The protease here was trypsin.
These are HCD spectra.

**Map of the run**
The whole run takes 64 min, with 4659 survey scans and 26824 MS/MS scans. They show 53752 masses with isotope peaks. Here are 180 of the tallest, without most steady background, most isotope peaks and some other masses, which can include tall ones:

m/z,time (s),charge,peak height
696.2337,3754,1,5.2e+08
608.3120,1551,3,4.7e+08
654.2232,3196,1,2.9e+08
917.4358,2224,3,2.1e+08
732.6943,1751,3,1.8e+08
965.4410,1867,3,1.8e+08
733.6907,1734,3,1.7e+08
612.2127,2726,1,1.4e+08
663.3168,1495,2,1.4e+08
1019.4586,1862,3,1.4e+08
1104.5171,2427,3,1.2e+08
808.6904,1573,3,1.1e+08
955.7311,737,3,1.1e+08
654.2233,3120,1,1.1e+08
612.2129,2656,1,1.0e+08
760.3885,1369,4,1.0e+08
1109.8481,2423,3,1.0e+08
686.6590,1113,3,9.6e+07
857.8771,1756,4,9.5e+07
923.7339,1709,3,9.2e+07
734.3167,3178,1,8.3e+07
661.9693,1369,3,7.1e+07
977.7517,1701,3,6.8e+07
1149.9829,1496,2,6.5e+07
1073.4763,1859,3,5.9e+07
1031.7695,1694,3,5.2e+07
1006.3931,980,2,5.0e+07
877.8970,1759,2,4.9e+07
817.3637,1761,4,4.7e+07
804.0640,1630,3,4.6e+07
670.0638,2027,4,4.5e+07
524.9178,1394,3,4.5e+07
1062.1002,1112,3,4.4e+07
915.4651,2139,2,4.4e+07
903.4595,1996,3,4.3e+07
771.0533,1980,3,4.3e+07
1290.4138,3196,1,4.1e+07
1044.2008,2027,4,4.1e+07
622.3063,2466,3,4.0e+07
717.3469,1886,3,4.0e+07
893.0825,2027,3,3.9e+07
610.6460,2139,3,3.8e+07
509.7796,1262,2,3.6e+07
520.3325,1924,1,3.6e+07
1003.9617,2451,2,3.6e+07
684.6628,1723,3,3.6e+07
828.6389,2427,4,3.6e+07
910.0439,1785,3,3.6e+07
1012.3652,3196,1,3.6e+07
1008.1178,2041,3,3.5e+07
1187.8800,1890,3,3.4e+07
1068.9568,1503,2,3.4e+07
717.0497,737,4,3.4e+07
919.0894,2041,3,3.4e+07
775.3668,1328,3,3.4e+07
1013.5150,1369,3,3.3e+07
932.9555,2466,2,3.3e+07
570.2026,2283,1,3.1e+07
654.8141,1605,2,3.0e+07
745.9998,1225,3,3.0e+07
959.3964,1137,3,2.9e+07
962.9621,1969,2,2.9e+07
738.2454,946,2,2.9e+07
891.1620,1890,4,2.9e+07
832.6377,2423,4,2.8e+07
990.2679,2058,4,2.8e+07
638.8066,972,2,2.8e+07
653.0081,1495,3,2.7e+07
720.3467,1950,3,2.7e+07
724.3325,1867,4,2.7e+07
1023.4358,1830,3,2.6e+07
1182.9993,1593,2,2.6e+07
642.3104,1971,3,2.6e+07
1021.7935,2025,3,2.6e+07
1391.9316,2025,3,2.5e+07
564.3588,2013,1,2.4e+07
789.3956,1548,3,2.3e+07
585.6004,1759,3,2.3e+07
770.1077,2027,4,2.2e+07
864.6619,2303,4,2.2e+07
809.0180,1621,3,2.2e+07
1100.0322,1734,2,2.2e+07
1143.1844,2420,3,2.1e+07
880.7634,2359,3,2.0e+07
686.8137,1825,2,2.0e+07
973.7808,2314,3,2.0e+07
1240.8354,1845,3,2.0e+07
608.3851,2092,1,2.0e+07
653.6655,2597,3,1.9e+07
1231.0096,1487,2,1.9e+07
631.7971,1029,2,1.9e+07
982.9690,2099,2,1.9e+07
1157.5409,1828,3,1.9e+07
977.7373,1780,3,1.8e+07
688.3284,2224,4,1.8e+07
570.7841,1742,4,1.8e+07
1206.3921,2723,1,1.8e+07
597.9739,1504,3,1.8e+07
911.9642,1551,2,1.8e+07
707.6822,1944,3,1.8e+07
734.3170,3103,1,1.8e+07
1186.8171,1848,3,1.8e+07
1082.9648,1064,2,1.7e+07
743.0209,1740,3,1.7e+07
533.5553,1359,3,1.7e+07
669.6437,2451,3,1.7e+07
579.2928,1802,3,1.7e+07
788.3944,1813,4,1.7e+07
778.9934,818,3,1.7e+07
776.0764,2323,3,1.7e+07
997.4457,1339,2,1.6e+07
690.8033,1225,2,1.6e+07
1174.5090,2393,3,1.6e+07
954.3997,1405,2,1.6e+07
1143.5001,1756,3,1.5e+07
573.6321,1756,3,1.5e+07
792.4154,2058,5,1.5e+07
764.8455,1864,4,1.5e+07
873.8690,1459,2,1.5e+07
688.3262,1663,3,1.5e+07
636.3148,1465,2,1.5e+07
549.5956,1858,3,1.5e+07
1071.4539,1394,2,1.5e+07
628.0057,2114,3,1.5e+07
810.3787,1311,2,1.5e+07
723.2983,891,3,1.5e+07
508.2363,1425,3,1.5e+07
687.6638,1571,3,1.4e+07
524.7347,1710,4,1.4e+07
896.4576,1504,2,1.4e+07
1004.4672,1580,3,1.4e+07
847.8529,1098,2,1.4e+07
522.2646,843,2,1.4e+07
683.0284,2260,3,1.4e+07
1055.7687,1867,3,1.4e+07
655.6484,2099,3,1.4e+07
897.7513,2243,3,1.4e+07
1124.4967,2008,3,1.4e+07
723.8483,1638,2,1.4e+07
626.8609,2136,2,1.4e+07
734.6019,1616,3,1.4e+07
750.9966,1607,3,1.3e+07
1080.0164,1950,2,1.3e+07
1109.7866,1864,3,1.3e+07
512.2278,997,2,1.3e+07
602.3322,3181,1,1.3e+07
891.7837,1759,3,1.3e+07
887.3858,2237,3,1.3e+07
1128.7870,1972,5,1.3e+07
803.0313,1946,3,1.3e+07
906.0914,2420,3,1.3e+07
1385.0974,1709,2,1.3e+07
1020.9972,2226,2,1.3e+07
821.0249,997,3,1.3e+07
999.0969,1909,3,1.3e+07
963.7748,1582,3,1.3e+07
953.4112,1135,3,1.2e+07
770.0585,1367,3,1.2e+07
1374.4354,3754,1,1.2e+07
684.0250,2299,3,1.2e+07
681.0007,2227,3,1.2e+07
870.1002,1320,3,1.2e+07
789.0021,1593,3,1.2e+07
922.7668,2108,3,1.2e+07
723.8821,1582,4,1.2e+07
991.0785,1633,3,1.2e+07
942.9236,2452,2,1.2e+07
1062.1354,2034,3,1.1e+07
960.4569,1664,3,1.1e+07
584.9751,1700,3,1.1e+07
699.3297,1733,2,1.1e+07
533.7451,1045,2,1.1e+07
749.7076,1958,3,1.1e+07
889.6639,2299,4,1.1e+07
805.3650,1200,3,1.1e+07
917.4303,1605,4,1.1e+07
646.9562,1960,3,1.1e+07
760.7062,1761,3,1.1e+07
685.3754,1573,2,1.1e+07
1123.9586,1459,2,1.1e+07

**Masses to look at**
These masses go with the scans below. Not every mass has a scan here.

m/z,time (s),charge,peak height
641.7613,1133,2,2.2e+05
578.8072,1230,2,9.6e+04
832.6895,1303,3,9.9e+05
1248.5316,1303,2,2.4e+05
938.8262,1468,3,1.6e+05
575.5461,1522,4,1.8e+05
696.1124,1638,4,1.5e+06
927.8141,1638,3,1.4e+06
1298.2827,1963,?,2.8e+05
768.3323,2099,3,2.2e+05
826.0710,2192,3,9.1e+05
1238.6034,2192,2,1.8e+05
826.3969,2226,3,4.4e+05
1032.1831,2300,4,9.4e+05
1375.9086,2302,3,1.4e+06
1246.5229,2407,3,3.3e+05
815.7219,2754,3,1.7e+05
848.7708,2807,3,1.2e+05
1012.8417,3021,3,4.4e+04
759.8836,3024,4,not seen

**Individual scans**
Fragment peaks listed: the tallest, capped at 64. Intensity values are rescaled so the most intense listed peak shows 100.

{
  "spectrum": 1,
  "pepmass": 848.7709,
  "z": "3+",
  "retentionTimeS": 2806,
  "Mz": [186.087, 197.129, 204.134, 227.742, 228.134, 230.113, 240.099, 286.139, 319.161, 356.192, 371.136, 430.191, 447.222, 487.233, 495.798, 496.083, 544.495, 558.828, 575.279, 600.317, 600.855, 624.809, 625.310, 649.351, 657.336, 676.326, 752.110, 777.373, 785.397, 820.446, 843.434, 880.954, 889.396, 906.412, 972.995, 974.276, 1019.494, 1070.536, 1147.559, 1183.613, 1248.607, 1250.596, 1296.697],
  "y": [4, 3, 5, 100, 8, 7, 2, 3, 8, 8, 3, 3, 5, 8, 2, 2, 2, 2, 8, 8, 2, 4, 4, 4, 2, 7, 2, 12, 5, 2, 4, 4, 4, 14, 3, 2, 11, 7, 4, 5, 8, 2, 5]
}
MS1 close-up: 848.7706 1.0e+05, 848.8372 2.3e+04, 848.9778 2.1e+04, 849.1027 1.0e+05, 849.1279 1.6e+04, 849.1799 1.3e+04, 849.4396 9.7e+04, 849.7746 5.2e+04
Peptide: VQQMIGQIDGLITQLETTQQN[Deamidated]GK
Probability: 99%
Interpreted peaks: {"204.13": "y2", "319.16": "y3", "447.22": "y4", "575.28": "y5", "676.33": "y6", "777.37": "y7", "906.41": "y8", "1019.49": "y9", "1147.56": "y10", "1248.61": "y11", "624.81": "y11++", "973.00": "y18++", "228.13": "b2", "356.19": "b3", "487.23": "b4", "600.32": "b5", "657.34": "b6", "785.40": "b7", "1070.54": "b10", "1183.61": "b11", "1296.70": "b12", "430.19": "y4-NH3", "889.40": "y8-NH3", "186.09": "internal-GQ", "230.11": "internal-TQ", "286.14": "internal-IDG", "625.31": "y11++ isotope"}

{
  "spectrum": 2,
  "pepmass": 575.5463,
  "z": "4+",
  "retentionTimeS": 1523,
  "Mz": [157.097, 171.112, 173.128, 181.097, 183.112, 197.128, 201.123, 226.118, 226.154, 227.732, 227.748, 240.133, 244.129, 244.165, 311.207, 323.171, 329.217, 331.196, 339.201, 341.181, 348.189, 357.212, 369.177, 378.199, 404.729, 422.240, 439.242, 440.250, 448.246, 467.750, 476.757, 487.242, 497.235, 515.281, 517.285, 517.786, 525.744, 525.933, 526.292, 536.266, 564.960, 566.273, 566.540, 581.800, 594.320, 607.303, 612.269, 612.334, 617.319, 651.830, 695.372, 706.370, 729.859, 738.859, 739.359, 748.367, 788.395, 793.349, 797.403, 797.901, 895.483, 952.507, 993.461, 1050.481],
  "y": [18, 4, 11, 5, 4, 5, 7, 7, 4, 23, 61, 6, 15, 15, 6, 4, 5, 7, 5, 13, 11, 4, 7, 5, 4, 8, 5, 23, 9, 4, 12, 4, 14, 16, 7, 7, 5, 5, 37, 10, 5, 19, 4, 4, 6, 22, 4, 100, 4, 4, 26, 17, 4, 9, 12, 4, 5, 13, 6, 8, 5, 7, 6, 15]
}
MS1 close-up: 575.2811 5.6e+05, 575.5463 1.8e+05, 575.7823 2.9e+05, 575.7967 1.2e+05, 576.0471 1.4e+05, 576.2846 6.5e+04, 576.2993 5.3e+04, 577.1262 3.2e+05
Peptide: HSSPVGRPSIGSASSSVVASASGSK
Probability: 90%
Interpreted peaks: {"378.20": "y4", "536.27": "y6", "607.30": "y7", "706.37": "y8", "581.80": "b12++", "617.32": "b13++", "797.40": "b17++", "564.96": "b18+++", "651.83": "b14-H2O++", "738.86": "b16-H2O++", "739.36": "b16-NH3++", "788.40": "b17-H2O++", "797.90": "b17++ isotope"}

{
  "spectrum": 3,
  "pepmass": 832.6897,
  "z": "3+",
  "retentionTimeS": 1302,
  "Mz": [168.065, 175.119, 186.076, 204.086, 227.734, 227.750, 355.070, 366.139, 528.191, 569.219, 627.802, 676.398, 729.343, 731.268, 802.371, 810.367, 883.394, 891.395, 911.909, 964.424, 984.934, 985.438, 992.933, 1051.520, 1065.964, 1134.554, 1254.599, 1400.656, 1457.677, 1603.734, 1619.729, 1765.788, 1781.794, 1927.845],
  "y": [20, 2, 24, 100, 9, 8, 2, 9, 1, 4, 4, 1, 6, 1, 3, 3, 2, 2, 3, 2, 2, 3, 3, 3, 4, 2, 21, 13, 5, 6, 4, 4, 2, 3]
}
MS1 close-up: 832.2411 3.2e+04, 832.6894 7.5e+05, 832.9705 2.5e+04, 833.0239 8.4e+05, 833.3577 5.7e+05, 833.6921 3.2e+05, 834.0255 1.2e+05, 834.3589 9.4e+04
Peptide: TC[Carbamidomethyl]N[Glycan:HexNAc4Hex3Fuc1]SSLTLR
Probability: 90%
Interpreted peaks: {"175.12": "y1", "676.40": "y6", "168.07": "HexNAc-2H2O", "186.08": "HexNAc-H2O", "204.09": "HexNAc", "366.14": "HexHexNAc", "528.19": "Hex2HexNAc", "627.80": "Y1++", "729.34": "Y2++", "802.37": "Y2+Fuc++", "810.37": "Y3++", "891.40": "Y4++", "1051.52": "Y0", "1254.60": "Y1", "1400.66": "Y1+Fuc", "1457.68": "Y2", "1603.73": "Y2+Fuc", "1619.73": "Y3", "1781.79": "Y4"}

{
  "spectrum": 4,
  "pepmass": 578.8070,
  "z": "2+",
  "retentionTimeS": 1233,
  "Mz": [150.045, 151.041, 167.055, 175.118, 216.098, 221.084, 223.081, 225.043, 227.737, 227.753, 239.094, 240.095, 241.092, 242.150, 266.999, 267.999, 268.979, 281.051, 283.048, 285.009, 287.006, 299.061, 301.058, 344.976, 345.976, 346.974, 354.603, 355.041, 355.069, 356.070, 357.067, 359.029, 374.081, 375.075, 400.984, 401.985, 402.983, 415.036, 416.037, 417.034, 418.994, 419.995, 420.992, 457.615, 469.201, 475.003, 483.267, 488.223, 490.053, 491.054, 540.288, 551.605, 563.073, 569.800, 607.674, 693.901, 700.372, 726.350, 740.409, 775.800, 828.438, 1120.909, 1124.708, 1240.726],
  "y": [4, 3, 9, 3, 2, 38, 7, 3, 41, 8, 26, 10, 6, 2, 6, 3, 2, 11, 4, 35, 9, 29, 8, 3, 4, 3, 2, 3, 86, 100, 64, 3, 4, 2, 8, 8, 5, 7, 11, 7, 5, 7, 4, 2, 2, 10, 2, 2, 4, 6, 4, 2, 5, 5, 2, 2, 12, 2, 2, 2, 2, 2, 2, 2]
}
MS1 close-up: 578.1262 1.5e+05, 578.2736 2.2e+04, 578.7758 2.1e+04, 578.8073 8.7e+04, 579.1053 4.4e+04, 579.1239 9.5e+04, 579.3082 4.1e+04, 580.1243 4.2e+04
Peptide: QSIQPGSAVNR
Probability: 90%
Interpreted peaks: {"175.12": "y1", "700.37": "y7", "828.44": "y8", "216.10": "b2", "569.80": "precursor-H2O++"}

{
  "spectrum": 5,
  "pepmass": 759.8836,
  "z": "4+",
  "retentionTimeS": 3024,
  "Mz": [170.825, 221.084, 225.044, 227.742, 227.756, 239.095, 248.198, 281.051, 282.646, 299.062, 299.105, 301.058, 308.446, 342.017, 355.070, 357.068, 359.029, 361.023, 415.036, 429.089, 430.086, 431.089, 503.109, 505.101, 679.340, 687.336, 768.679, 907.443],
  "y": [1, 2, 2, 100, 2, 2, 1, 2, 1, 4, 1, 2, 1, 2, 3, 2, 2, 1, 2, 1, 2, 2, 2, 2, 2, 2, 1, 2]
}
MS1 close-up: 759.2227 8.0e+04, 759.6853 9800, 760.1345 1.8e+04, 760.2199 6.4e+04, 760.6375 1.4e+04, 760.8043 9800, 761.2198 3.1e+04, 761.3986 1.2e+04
Peptide: SPSQSSLPAVVVETFSATVNGAVEGSTTTGR
Probability: 60%
Interpreted peaks: {"679.34": "y7", "907.44": "y9", "687.34": "b7"}

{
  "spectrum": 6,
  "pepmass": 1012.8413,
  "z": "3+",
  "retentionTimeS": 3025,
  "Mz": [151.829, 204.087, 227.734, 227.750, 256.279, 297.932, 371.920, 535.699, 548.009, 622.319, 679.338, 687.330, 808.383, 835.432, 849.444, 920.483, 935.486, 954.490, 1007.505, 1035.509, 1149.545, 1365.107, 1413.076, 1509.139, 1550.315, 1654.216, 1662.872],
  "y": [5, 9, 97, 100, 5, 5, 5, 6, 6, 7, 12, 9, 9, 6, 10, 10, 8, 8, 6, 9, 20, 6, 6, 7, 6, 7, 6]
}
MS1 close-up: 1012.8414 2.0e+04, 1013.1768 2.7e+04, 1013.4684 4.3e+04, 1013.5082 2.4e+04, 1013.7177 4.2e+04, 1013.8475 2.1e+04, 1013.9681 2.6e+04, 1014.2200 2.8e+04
Peptide: SPSQSSLPAVVVETFSATVNGAVEGSTTTGR
Probability: 60%
Interpreted peaks: {"622.32": "y6", "679.34": "y7", "808.38": "y8", "1035.51": "y11", "1149.55": "y12", "687.33": "b7", "954.49": "b10"}

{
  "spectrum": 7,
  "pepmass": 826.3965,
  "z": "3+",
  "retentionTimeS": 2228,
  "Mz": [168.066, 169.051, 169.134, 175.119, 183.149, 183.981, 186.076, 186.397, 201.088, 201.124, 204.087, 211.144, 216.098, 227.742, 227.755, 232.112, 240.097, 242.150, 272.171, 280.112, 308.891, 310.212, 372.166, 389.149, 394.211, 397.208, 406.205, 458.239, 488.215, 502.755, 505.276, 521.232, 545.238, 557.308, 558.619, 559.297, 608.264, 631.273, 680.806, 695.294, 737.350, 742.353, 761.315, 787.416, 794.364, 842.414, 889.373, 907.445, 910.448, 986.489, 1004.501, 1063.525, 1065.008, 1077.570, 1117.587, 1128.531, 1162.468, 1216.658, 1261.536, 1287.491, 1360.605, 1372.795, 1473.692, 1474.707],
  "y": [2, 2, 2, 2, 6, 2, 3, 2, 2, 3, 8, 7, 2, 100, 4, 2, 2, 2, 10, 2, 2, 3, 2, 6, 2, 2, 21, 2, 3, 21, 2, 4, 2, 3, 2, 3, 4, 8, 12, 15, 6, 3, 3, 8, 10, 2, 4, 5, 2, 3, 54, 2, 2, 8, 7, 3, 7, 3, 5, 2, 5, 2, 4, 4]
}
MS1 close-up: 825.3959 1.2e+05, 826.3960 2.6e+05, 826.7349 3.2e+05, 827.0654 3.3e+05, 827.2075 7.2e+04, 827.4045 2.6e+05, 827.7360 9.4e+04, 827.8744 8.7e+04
Peptide: VEC[Carbamidomethyl]VGSEGASEGVVLPLVSSN[Deamidated]SGSR
Probability: 99%
Interpreted peaks: {"175.12": "y1", "406.21": "y4", "521.23": "y5", "608.26": "y6", "695.29": "y7", "794.36": "y8", "907.45": "y9", "1004.50": "y10", "502.76": "y10++", "1117.59": "y11", "559.30": "y11++", "1216.66": "y12", "389.15": "b3", "488.22": "b4", "545.24": "b5", "761.32": "b7", "889.37": "b9", "1162.47": "b12", "1261.54": "b13", "1360.61": "b14", "1473.69": "b15", "986.49": "y10-H2O", "201.12": "a2", "183.15": "internal-LP-CO", "211.14": "internal-LP", "216.10": "internal-GAS", "310.21": "internal-VLP", "1474.71": "b15 isotope"}

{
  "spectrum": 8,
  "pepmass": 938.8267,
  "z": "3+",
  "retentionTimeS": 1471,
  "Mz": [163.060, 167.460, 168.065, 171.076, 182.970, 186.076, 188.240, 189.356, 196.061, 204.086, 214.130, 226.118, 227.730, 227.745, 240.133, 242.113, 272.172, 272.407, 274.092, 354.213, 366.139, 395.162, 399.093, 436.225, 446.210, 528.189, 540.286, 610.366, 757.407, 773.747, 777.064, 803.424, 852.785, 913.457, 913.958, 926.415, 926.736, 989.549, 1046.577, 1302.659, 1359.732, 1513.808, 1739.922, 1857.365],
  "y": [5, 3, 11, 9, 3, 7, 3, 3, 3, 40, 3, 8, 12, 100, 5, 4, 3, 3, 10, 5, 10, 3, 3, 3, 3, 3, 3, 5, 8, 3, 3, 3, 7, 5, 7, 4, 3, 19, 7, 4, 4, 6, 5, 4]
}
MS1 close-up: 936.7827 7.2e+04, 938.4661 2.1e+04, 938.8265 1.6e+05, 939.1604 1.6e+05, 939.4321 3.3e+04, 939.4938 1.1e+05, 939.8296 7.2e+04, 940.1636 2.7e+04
Peptide: STAPAASHPAGKPQPGPTTAPGPQPAGLPR
Probability: 60%
Interpreted peaks: {"272.17": "y2", "610.37": "y6", "989.55": "y10", "1359.73": "y14", "1513.81": "y16", "757.41": "y16++", "913.46": "b20++", "171.08": "b2-H2O", "242.11": "b3-H2O", "913.96": "b20++ isotope"}

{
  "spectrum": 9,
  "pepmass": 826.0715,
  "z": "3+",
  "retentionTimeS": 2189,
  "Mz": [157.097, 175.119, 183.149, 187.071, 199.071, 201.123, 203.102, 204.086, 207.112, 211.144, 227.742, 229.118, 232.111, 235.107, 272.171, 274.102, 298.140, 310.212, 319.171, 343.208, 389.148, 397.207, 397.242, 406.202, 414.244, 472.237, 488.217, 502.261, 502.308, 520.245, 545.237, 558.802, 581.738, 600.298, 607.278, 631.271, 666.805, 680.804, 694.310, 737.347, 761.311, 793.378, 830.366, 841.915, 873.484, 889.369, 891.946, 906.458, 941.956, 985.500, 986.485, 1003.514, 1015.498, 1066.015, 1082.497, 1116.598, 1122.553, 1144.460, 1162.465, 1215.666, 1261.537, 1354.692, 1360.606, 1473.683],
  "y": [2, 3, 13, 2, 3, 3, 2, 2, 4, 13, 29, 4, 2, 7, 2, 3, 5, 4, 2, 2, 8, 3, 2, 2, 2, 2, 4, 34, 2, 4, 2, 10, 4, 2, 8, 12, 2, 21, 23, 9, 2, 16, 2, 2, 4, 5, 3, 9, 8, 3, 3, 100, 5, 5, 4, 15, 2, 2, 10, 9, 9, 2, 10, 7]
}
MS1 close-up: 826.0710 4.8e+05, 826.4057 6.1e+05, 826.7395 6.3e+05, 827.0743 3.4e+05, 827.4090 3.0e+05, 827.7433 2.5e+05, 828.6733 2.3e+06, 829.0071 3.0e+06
Relative to scan 7, this peptide measures about 0.97 Da lighter. Recurring here: that scan's b7, b9, b12, b13, b14, b15, y1 and y4. Moved by the same mass: that scan's y5 to 520.25, y6 to 607.28, y7 to 694.31, y8 to 793.38, y9 to 906.46.
Peptide: VEC[Carbamidomethyl]VGSEGASEGVVLPLVSSNSGSR
Probability: 99%
Interpreted peaks: {"175.12": "y1", "319.17": "y3", "406.20": "y4", "520.25": "y5", "607.28": "y6", "694.31": "y7", "793.38": "y8", "906.46": "y9", "1003.51": "y10", "502.26": "y10++", "1116.60": "y11", "558.80": "y11++", "1215.67": "y12", "229.12": "b2", "389.15": "b3", "488.22": "b4", "545.24": "b5", "761.31": "b7", "889.37": "b9", "1162.47": "b12", "1261.54": "b13", "1360.61": "b14", "1473.68": "b15", "985.50": "y10-H2O", "986.49": "y10-NH3", "1144.46": "b12-H2O", "201.12": "a2", "157.10": "internal-VG", "183.15": "internal-LP-CO", "187.07": "internal-EG", "211.14": "internal-LP", "274.10": "internal-GSE", "310.21": "internal-VLP", "397.24": "internal-PLVS"}

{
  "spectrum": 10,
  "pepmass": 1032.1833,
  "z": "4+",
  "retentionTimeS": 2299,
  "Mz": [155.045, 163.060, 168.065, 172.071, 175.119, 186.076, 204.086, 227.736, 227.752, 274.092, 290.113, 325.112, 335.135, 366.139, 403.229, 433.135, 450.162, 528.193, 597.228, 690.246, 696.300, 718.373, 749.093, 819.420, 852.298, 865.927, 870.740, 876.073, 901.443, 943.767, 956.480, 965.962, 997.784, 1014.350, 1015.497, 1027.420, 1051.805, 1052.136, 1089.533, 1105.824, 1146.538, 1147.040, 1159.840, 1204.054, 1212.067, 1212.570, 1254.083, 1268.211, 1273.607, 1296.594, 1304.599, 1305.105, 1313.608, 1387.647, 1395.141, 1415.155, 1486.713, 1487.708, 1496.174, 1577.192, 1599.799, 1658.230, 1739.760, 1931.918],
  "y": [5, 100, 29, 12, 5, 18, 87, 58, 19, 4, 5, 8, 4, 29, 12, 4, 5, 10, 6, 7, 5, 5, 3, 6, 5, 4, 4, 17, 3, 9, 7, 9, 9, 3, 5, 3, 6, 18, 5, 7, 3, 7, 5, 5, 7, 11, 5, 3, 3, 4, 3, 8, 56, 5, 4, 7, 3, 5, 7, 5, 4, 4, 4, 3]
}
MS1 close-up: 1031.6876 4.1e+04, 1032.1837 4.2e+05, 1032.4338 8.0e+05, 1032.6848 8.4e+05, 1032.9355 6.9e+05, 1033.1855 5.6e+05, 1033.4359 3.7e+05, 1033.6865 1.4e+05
Peptide: GNYDFVEAMIVNN[Glycan:HexNAc2Hex8]HTSLDVER
Probability: 90%
Interpreted peaks: {"175.12": "y1", "403.23": "y3", "718.37": "y6", "819.42": "y7", "956.48": "y8", "172.07": "b2", "335.14": "b3", "450.16": "b4", "597.23": "b5", "696.30": "b6", "1027.42": "b9", "155.05": "b2-NH3", "433.14": "b4-NH3", "168.07": "HexNAc-2H2O", "186.08": "HexNAc-H2O", "204.09": "HexNAc", "366.14": "HexHexNAc", "528.19": "Hex2HexNAc", "876.07": "Y1+++", "943.77": "Y2+++", "997.78": "Y3+++", "1051.81": "Y4+++", "1105.82": "Y5+++", "1212.07": "Y0++", "1313.61": "Y1++", "1415.16": "Y2++", "1496.17": "Y3++", "1577.19": "Y4++", "1658.23": "Y5++", "1052.14": "Y4+++ isotope", "1212.57": "Y0++ isotope"}

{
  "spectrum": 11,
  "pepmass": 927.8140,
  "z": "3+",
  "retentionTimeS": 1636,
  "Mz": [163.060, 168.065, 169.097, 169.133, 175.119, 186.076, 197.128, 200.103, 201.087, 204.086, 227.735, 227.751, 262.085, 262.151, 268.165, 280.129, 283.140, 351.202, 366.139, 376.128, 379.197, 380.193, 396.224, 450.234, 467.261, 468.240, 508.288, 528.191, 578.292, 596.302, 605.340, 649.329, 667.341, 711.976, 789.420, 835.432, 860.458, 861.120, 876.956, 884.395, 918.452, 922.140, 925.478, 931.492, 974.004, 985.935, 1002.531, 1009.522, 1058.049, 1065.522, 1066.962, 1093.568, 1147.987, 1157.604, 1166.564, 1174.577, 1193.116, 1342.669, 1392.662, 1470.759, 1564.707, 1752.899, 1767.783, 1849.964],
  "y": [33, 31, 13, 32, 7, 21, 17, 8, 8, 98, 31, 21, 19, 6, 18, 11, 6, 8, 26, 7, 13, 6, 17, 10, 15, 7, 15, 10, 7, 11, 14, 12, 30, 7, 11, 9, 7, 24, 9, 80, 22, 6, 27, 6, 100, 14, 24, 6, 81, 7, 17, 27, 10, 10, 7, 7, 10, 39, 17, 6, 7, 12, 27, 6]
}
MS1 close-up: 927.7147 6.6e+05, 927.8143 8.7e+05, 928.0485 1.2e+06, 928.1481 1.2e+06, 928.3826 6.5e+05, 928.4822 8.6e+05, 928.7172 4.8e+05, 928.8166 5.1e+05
Peptide: EAPVAQAPAPPPGQKPAGDAAAGSGSGVLGR
Probability: 99%
Interpreted peaks: {"175.12": "y1", "789.42": "y9", "860.46": "y10", "931.49": "y11", "1002.53": "y12", "1174.58": "y14", "1342.67": "y16", "1470.76": "y17", "1752.90": "y20", "876.96": "y20++", "1849.96": "y21", "925.48": "y21++", "974.00": "y22++", "1009.52": "y23++", "1058.05": "y24++", "1093.57": "y25++", "1157.60": "y26++", "1193.12": "y27++", "861.12": "y29+++", "201.09": "b2", "468.24": "b5", "596.30": "b6", "667.34": "b7", "835.43": "b9", "280.13": "b3-H2O", "379.20": "b4-H2O", "450.23": "b5-H2O", "578.29": "b6-H2O", "649.33": "b7-H2O", "922.14": "precursor-NH3+++", "169.10": "internal-AP", "169.13": "internal-PV-CO", "197.13": "internal-PV", "200.10": "internal-AQ", "268.17": "internal-APV", "283.14": "internal-PGQ", "380.19": "internal-PPGQ", "396.22": "internal-PVAQ", "467.26": "internal-PVAQA", "508.29": "internal-PPGQK", "605.34": "internal-PPPGQK"}

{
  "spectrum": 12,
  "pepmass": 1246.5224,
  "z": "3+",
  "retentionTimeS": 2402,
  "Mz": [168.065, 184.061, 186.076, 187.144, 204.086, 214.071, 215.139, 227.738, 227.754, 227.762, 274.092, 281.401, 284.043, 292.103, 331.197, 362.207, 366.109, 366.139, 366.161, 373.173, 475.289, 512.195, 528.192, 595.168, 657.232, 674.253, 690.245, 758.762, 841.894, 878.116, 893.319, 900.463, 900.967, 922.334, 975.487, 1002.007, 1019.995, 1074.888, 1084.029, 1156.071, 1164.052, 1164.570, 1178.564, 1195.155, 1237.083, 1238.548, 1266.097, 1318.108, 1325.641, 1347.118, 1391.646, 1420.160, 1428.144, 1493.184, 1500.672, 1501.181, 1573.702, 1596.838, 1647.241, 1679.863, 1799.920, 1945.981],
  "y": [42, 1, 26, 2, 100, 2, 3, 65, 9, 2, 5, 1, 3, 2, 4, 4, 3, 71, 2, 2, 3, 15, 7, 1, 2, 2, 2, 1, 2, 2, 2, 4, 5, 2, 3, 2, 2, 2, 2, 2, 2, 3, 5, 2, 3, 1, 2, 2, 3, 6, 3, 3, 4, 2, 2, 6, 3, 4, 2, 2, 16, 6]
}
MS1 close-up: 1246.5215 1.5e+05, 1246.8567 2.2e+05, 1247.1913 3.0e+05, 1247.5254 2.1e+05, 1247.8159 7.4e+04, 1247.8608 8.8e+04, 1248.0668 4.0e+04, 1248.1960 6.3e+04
Peptide: no confident match

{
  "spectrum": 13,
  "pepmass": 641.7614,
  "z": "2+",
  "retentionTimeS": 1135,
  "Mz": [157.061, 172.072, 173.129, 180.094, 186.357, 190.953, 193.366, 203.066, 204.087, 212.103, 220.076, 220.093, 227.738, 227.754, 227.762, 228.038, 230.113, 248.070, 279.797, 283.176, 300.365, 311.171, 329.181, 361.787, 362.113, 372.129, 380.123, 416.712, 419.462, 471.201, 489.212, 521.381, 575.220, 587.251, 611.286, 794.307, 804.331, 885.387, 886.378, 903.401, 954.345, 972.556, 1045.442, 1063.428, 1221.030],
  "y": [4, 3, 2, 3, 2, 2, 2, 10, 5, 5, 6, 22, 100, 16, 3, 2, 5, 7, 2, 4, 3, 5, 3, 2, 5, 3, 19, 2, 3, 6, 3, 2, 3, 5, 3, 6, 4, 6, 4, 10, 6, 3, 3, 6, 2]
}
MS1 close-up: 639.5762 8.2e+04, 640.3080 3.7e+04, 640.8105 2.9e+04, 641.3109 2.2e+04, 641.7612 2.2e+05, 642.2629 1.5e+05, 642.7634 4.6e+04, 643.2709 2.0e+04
Peptide: AGTVC[Carbamidomethyl]SGNGVC[Carbamidomethyl]SN
Probability: 99%
Interpreted peaks: {"220.09": "y2", "380.12": "y3", "794.31": "y8", "954.35": "y9", "230.11": "b3", "329.18": "b4", "489.21": "b5", "804.33": "b9", "903.40": "b10", "1063.43": "b11", "203.07": "y2-NH3", "362.11": "y3-H2O", "212.10": "b3-H2O", "311.17": "b4-H2O", "471.20": "b5-H2O", "885.39": "b10-H2O", "886.38": "b10-NH3"}

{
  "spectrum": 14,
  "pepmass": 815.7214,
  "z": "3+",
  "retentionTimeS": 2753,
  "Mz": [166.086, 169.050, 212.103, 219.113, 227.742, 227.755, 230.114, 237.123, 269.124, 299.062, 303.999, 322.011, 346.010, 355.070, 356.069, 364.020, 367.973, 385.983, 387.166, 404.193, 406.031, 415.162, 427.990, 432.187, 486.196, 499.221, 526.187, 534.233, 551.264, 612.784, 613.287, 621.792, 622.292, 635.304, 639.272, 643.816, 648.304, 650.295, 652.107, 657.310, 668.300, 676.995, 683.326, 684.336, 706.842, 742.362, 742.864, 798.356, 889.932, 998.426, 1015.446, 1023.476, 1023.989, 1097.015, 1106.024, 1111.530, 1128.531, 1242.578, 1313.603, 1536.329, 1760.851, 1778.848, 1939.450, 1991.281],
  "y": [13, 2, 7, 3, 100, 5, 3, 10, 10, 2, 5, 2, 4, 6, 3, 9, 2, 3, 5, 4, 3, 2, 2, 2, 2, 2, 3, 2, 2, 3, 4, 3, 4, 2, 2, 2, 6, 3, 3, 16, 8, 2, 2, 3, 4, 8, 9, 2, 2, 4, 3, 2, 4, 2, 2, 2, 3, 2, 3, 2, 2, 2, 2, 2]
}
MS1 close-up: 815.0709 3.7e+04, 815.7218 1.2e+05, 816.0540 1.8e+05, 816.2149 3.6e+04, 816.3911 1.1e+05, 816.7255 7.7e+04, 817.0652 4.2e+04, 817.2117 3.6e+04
Peptide: QTFIGHESDINAVAFFPNGYAF
Probability: 99%
Interpreted peaks: {"166.09": "y1", "237.12": "y2", "668.30": "y6", "230.11": "b2", "684.34": "b6", "1015.45": "b9", "1128.53": "b10", "1242.58": "b11", "621.79": "b11++", "1313.60": "b12", "657.31": "b12++", "706.84": "b13++", "742.36": "b14++", "1023.48": "b19++", "219.11": "y2-H2O", "798.36": "y7-NH3", "212.10": "b2-H2O", "998.43": "b9-NH3", "499.22": "b9-H2O++", "612.78": "b11-H2O++", "613.29": "b11-NH3++", "648.30": "b12-H2O++", "1760.85": "b16-NH3", "269.12": "internal-PNG", "432.19": "internal-PNGY", "622.29": "b11++ isotope", "742.86": "b14++ isotope"}

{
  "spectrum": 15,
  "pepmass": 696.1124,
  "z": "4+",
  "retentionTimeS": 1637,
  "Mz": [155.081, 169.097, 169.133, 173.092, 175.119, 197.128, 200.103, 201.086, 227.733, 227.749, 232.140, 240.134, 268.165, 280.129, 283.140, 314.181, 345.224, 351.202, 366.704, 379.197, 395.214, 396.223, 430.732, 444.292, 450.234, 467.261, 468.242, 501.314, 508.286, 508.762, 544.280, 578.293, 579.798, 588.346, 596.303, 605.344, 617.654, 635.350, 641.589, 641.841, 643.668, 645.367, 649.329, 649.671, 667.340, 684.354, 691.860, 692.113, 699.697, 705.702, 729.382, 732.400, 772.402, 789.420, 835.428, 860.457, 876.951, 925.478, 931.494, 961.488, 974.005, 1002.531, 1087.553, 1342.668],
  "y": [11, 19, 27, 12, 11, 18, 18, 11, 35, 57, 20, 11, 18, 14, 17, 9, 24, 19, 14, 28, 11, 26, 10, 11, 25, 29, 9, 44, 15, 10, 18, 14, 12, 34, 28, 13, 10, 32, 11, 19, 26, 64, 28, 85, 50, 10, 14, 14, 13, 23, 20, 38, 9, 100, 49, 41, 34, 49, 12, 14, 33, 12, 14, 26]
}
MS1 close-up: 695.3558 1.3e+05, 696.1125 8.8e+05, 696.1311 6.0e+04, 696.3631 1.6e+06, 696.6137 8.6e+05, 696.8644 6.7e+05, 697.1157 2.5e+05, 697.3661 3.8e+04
Same neutral mass as scan 11, in a different charge state and at about the same time. The peaks in common include that scan's y9, y10, y11, y12, y16, y20++, y21++ and y22++.
Peptide: EAPVAQAPAPPPGQKPAGDAAAGSGSGVLGR
Probability: 99%
Interpreted peaks: {"175.12": "y1", "232.14": "y2", "345.22": "y3", "444.29": "y4", "501.31": "y5", "588.35": "y6", "645.37": "y7", "732.40": "y8", "366.70": "y8++", "789.42": "y9", "395.21": "y9++", "860.46": "y10", "430.73": "y10++", "931.49": "y11", "1002.53": "y12", "1342.67": "y16", "876.95": "y20++", "925.48": "y21++", "974.01": "y22++", "649.67": "y22+++", "705.70": "y24+++", "729.38": "y25+++", "201.09": "b2", "468.24": "b5", "596.30": "b6", "667.34": "b7", "835.43": "b9", "961.49": "b21++", "314.18": "y7-H2O++", "280.13": "b3-H2O", "379.20": "b4-H2O", "450.23": "b5-H2O", "578.29": "b6-H2O", "649.33": "b7-H2O", "173.09": "a2", "691.86": "precursor-NH3++++", "155.08": "internal-PG", "169.10": "internal-AP", "169.13": "internal-PV-CO", "197.13": "internal-PV", "200.10": "internal-AQ", "240.13": "internal-APA", "268.17": "internal-APV", "283.14": "internal-PGQ", "396.22": "internal-PVAQ", "467.26": "internal-PVAQA", "508.29": "internal-PPGQK", "605.34": "internal-PPPGQK", "692.11": "precursor-NH3++++ isotope"}

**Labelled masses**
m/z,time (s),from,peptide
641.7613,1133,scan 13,AGTVC[Carbamidomethyl]SGNGVC[Carbamidomethyl]SN
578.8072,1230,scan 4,QSIQPGSAVNR
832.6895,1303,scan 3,TC[Carbamidomethyl]N[Glycan:HexNAc4Hex3Fuc1]SSLTLR
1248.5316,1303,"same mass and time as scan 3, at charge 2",TC[Carbamidomethyl]N[Glycan:HexNAc4Hex3Fuc1]SSLTLR
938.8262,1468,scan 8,STAPAASHPAGKPQPGPTTAPGPQPAGLPR (uncertain)
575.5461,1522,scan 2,HSSPVGRPSIGSASSSVVASASGSK
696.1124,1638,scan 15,EAPVAQAPAPPPGQKPAGDAAAGSGSGVLGR
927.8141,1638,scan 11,EAPVAQAPAPPPGQKPAGDAAAGSGSGVLGR
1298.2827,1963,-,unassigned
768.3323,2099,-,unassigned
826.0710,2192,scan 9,VEC[Carbamidomethyl]VGSEGASEGVVLPLVSSNSGSR
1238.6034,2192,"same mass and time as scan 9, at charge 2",VEC[Carbamidomethyl]VGSEGASEGVVLPLVSSNSGSR
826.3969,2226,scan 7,VEC[Carbamidomethyl]VGSEGASEGVVLPLVSSN[Deamidated]SGSR
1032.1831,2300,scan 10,GNYDFVEAMIVNN[Glycan:HexNAc2Hex8]HTSLDVER
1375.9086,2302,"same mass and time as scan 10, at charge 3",GNYDFVEAMIVNN[Glycan:HexNAc2Hex8]HTSLDVER
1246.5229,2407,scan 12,unassigned
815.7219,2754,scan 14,QTFIGHESDINAVAFFPNGYAF
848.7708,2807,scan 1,VQQMIGQIDGLITQLETTQQN[Deamidated]GK
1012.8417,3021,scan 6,SPSQSSLPAVVVETFSATVNGAVEGSTTTGR (uncertain)
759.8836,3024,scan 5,SPSQSSLPAVVVETFSATVNGAVEGSTTTGR (uncertain)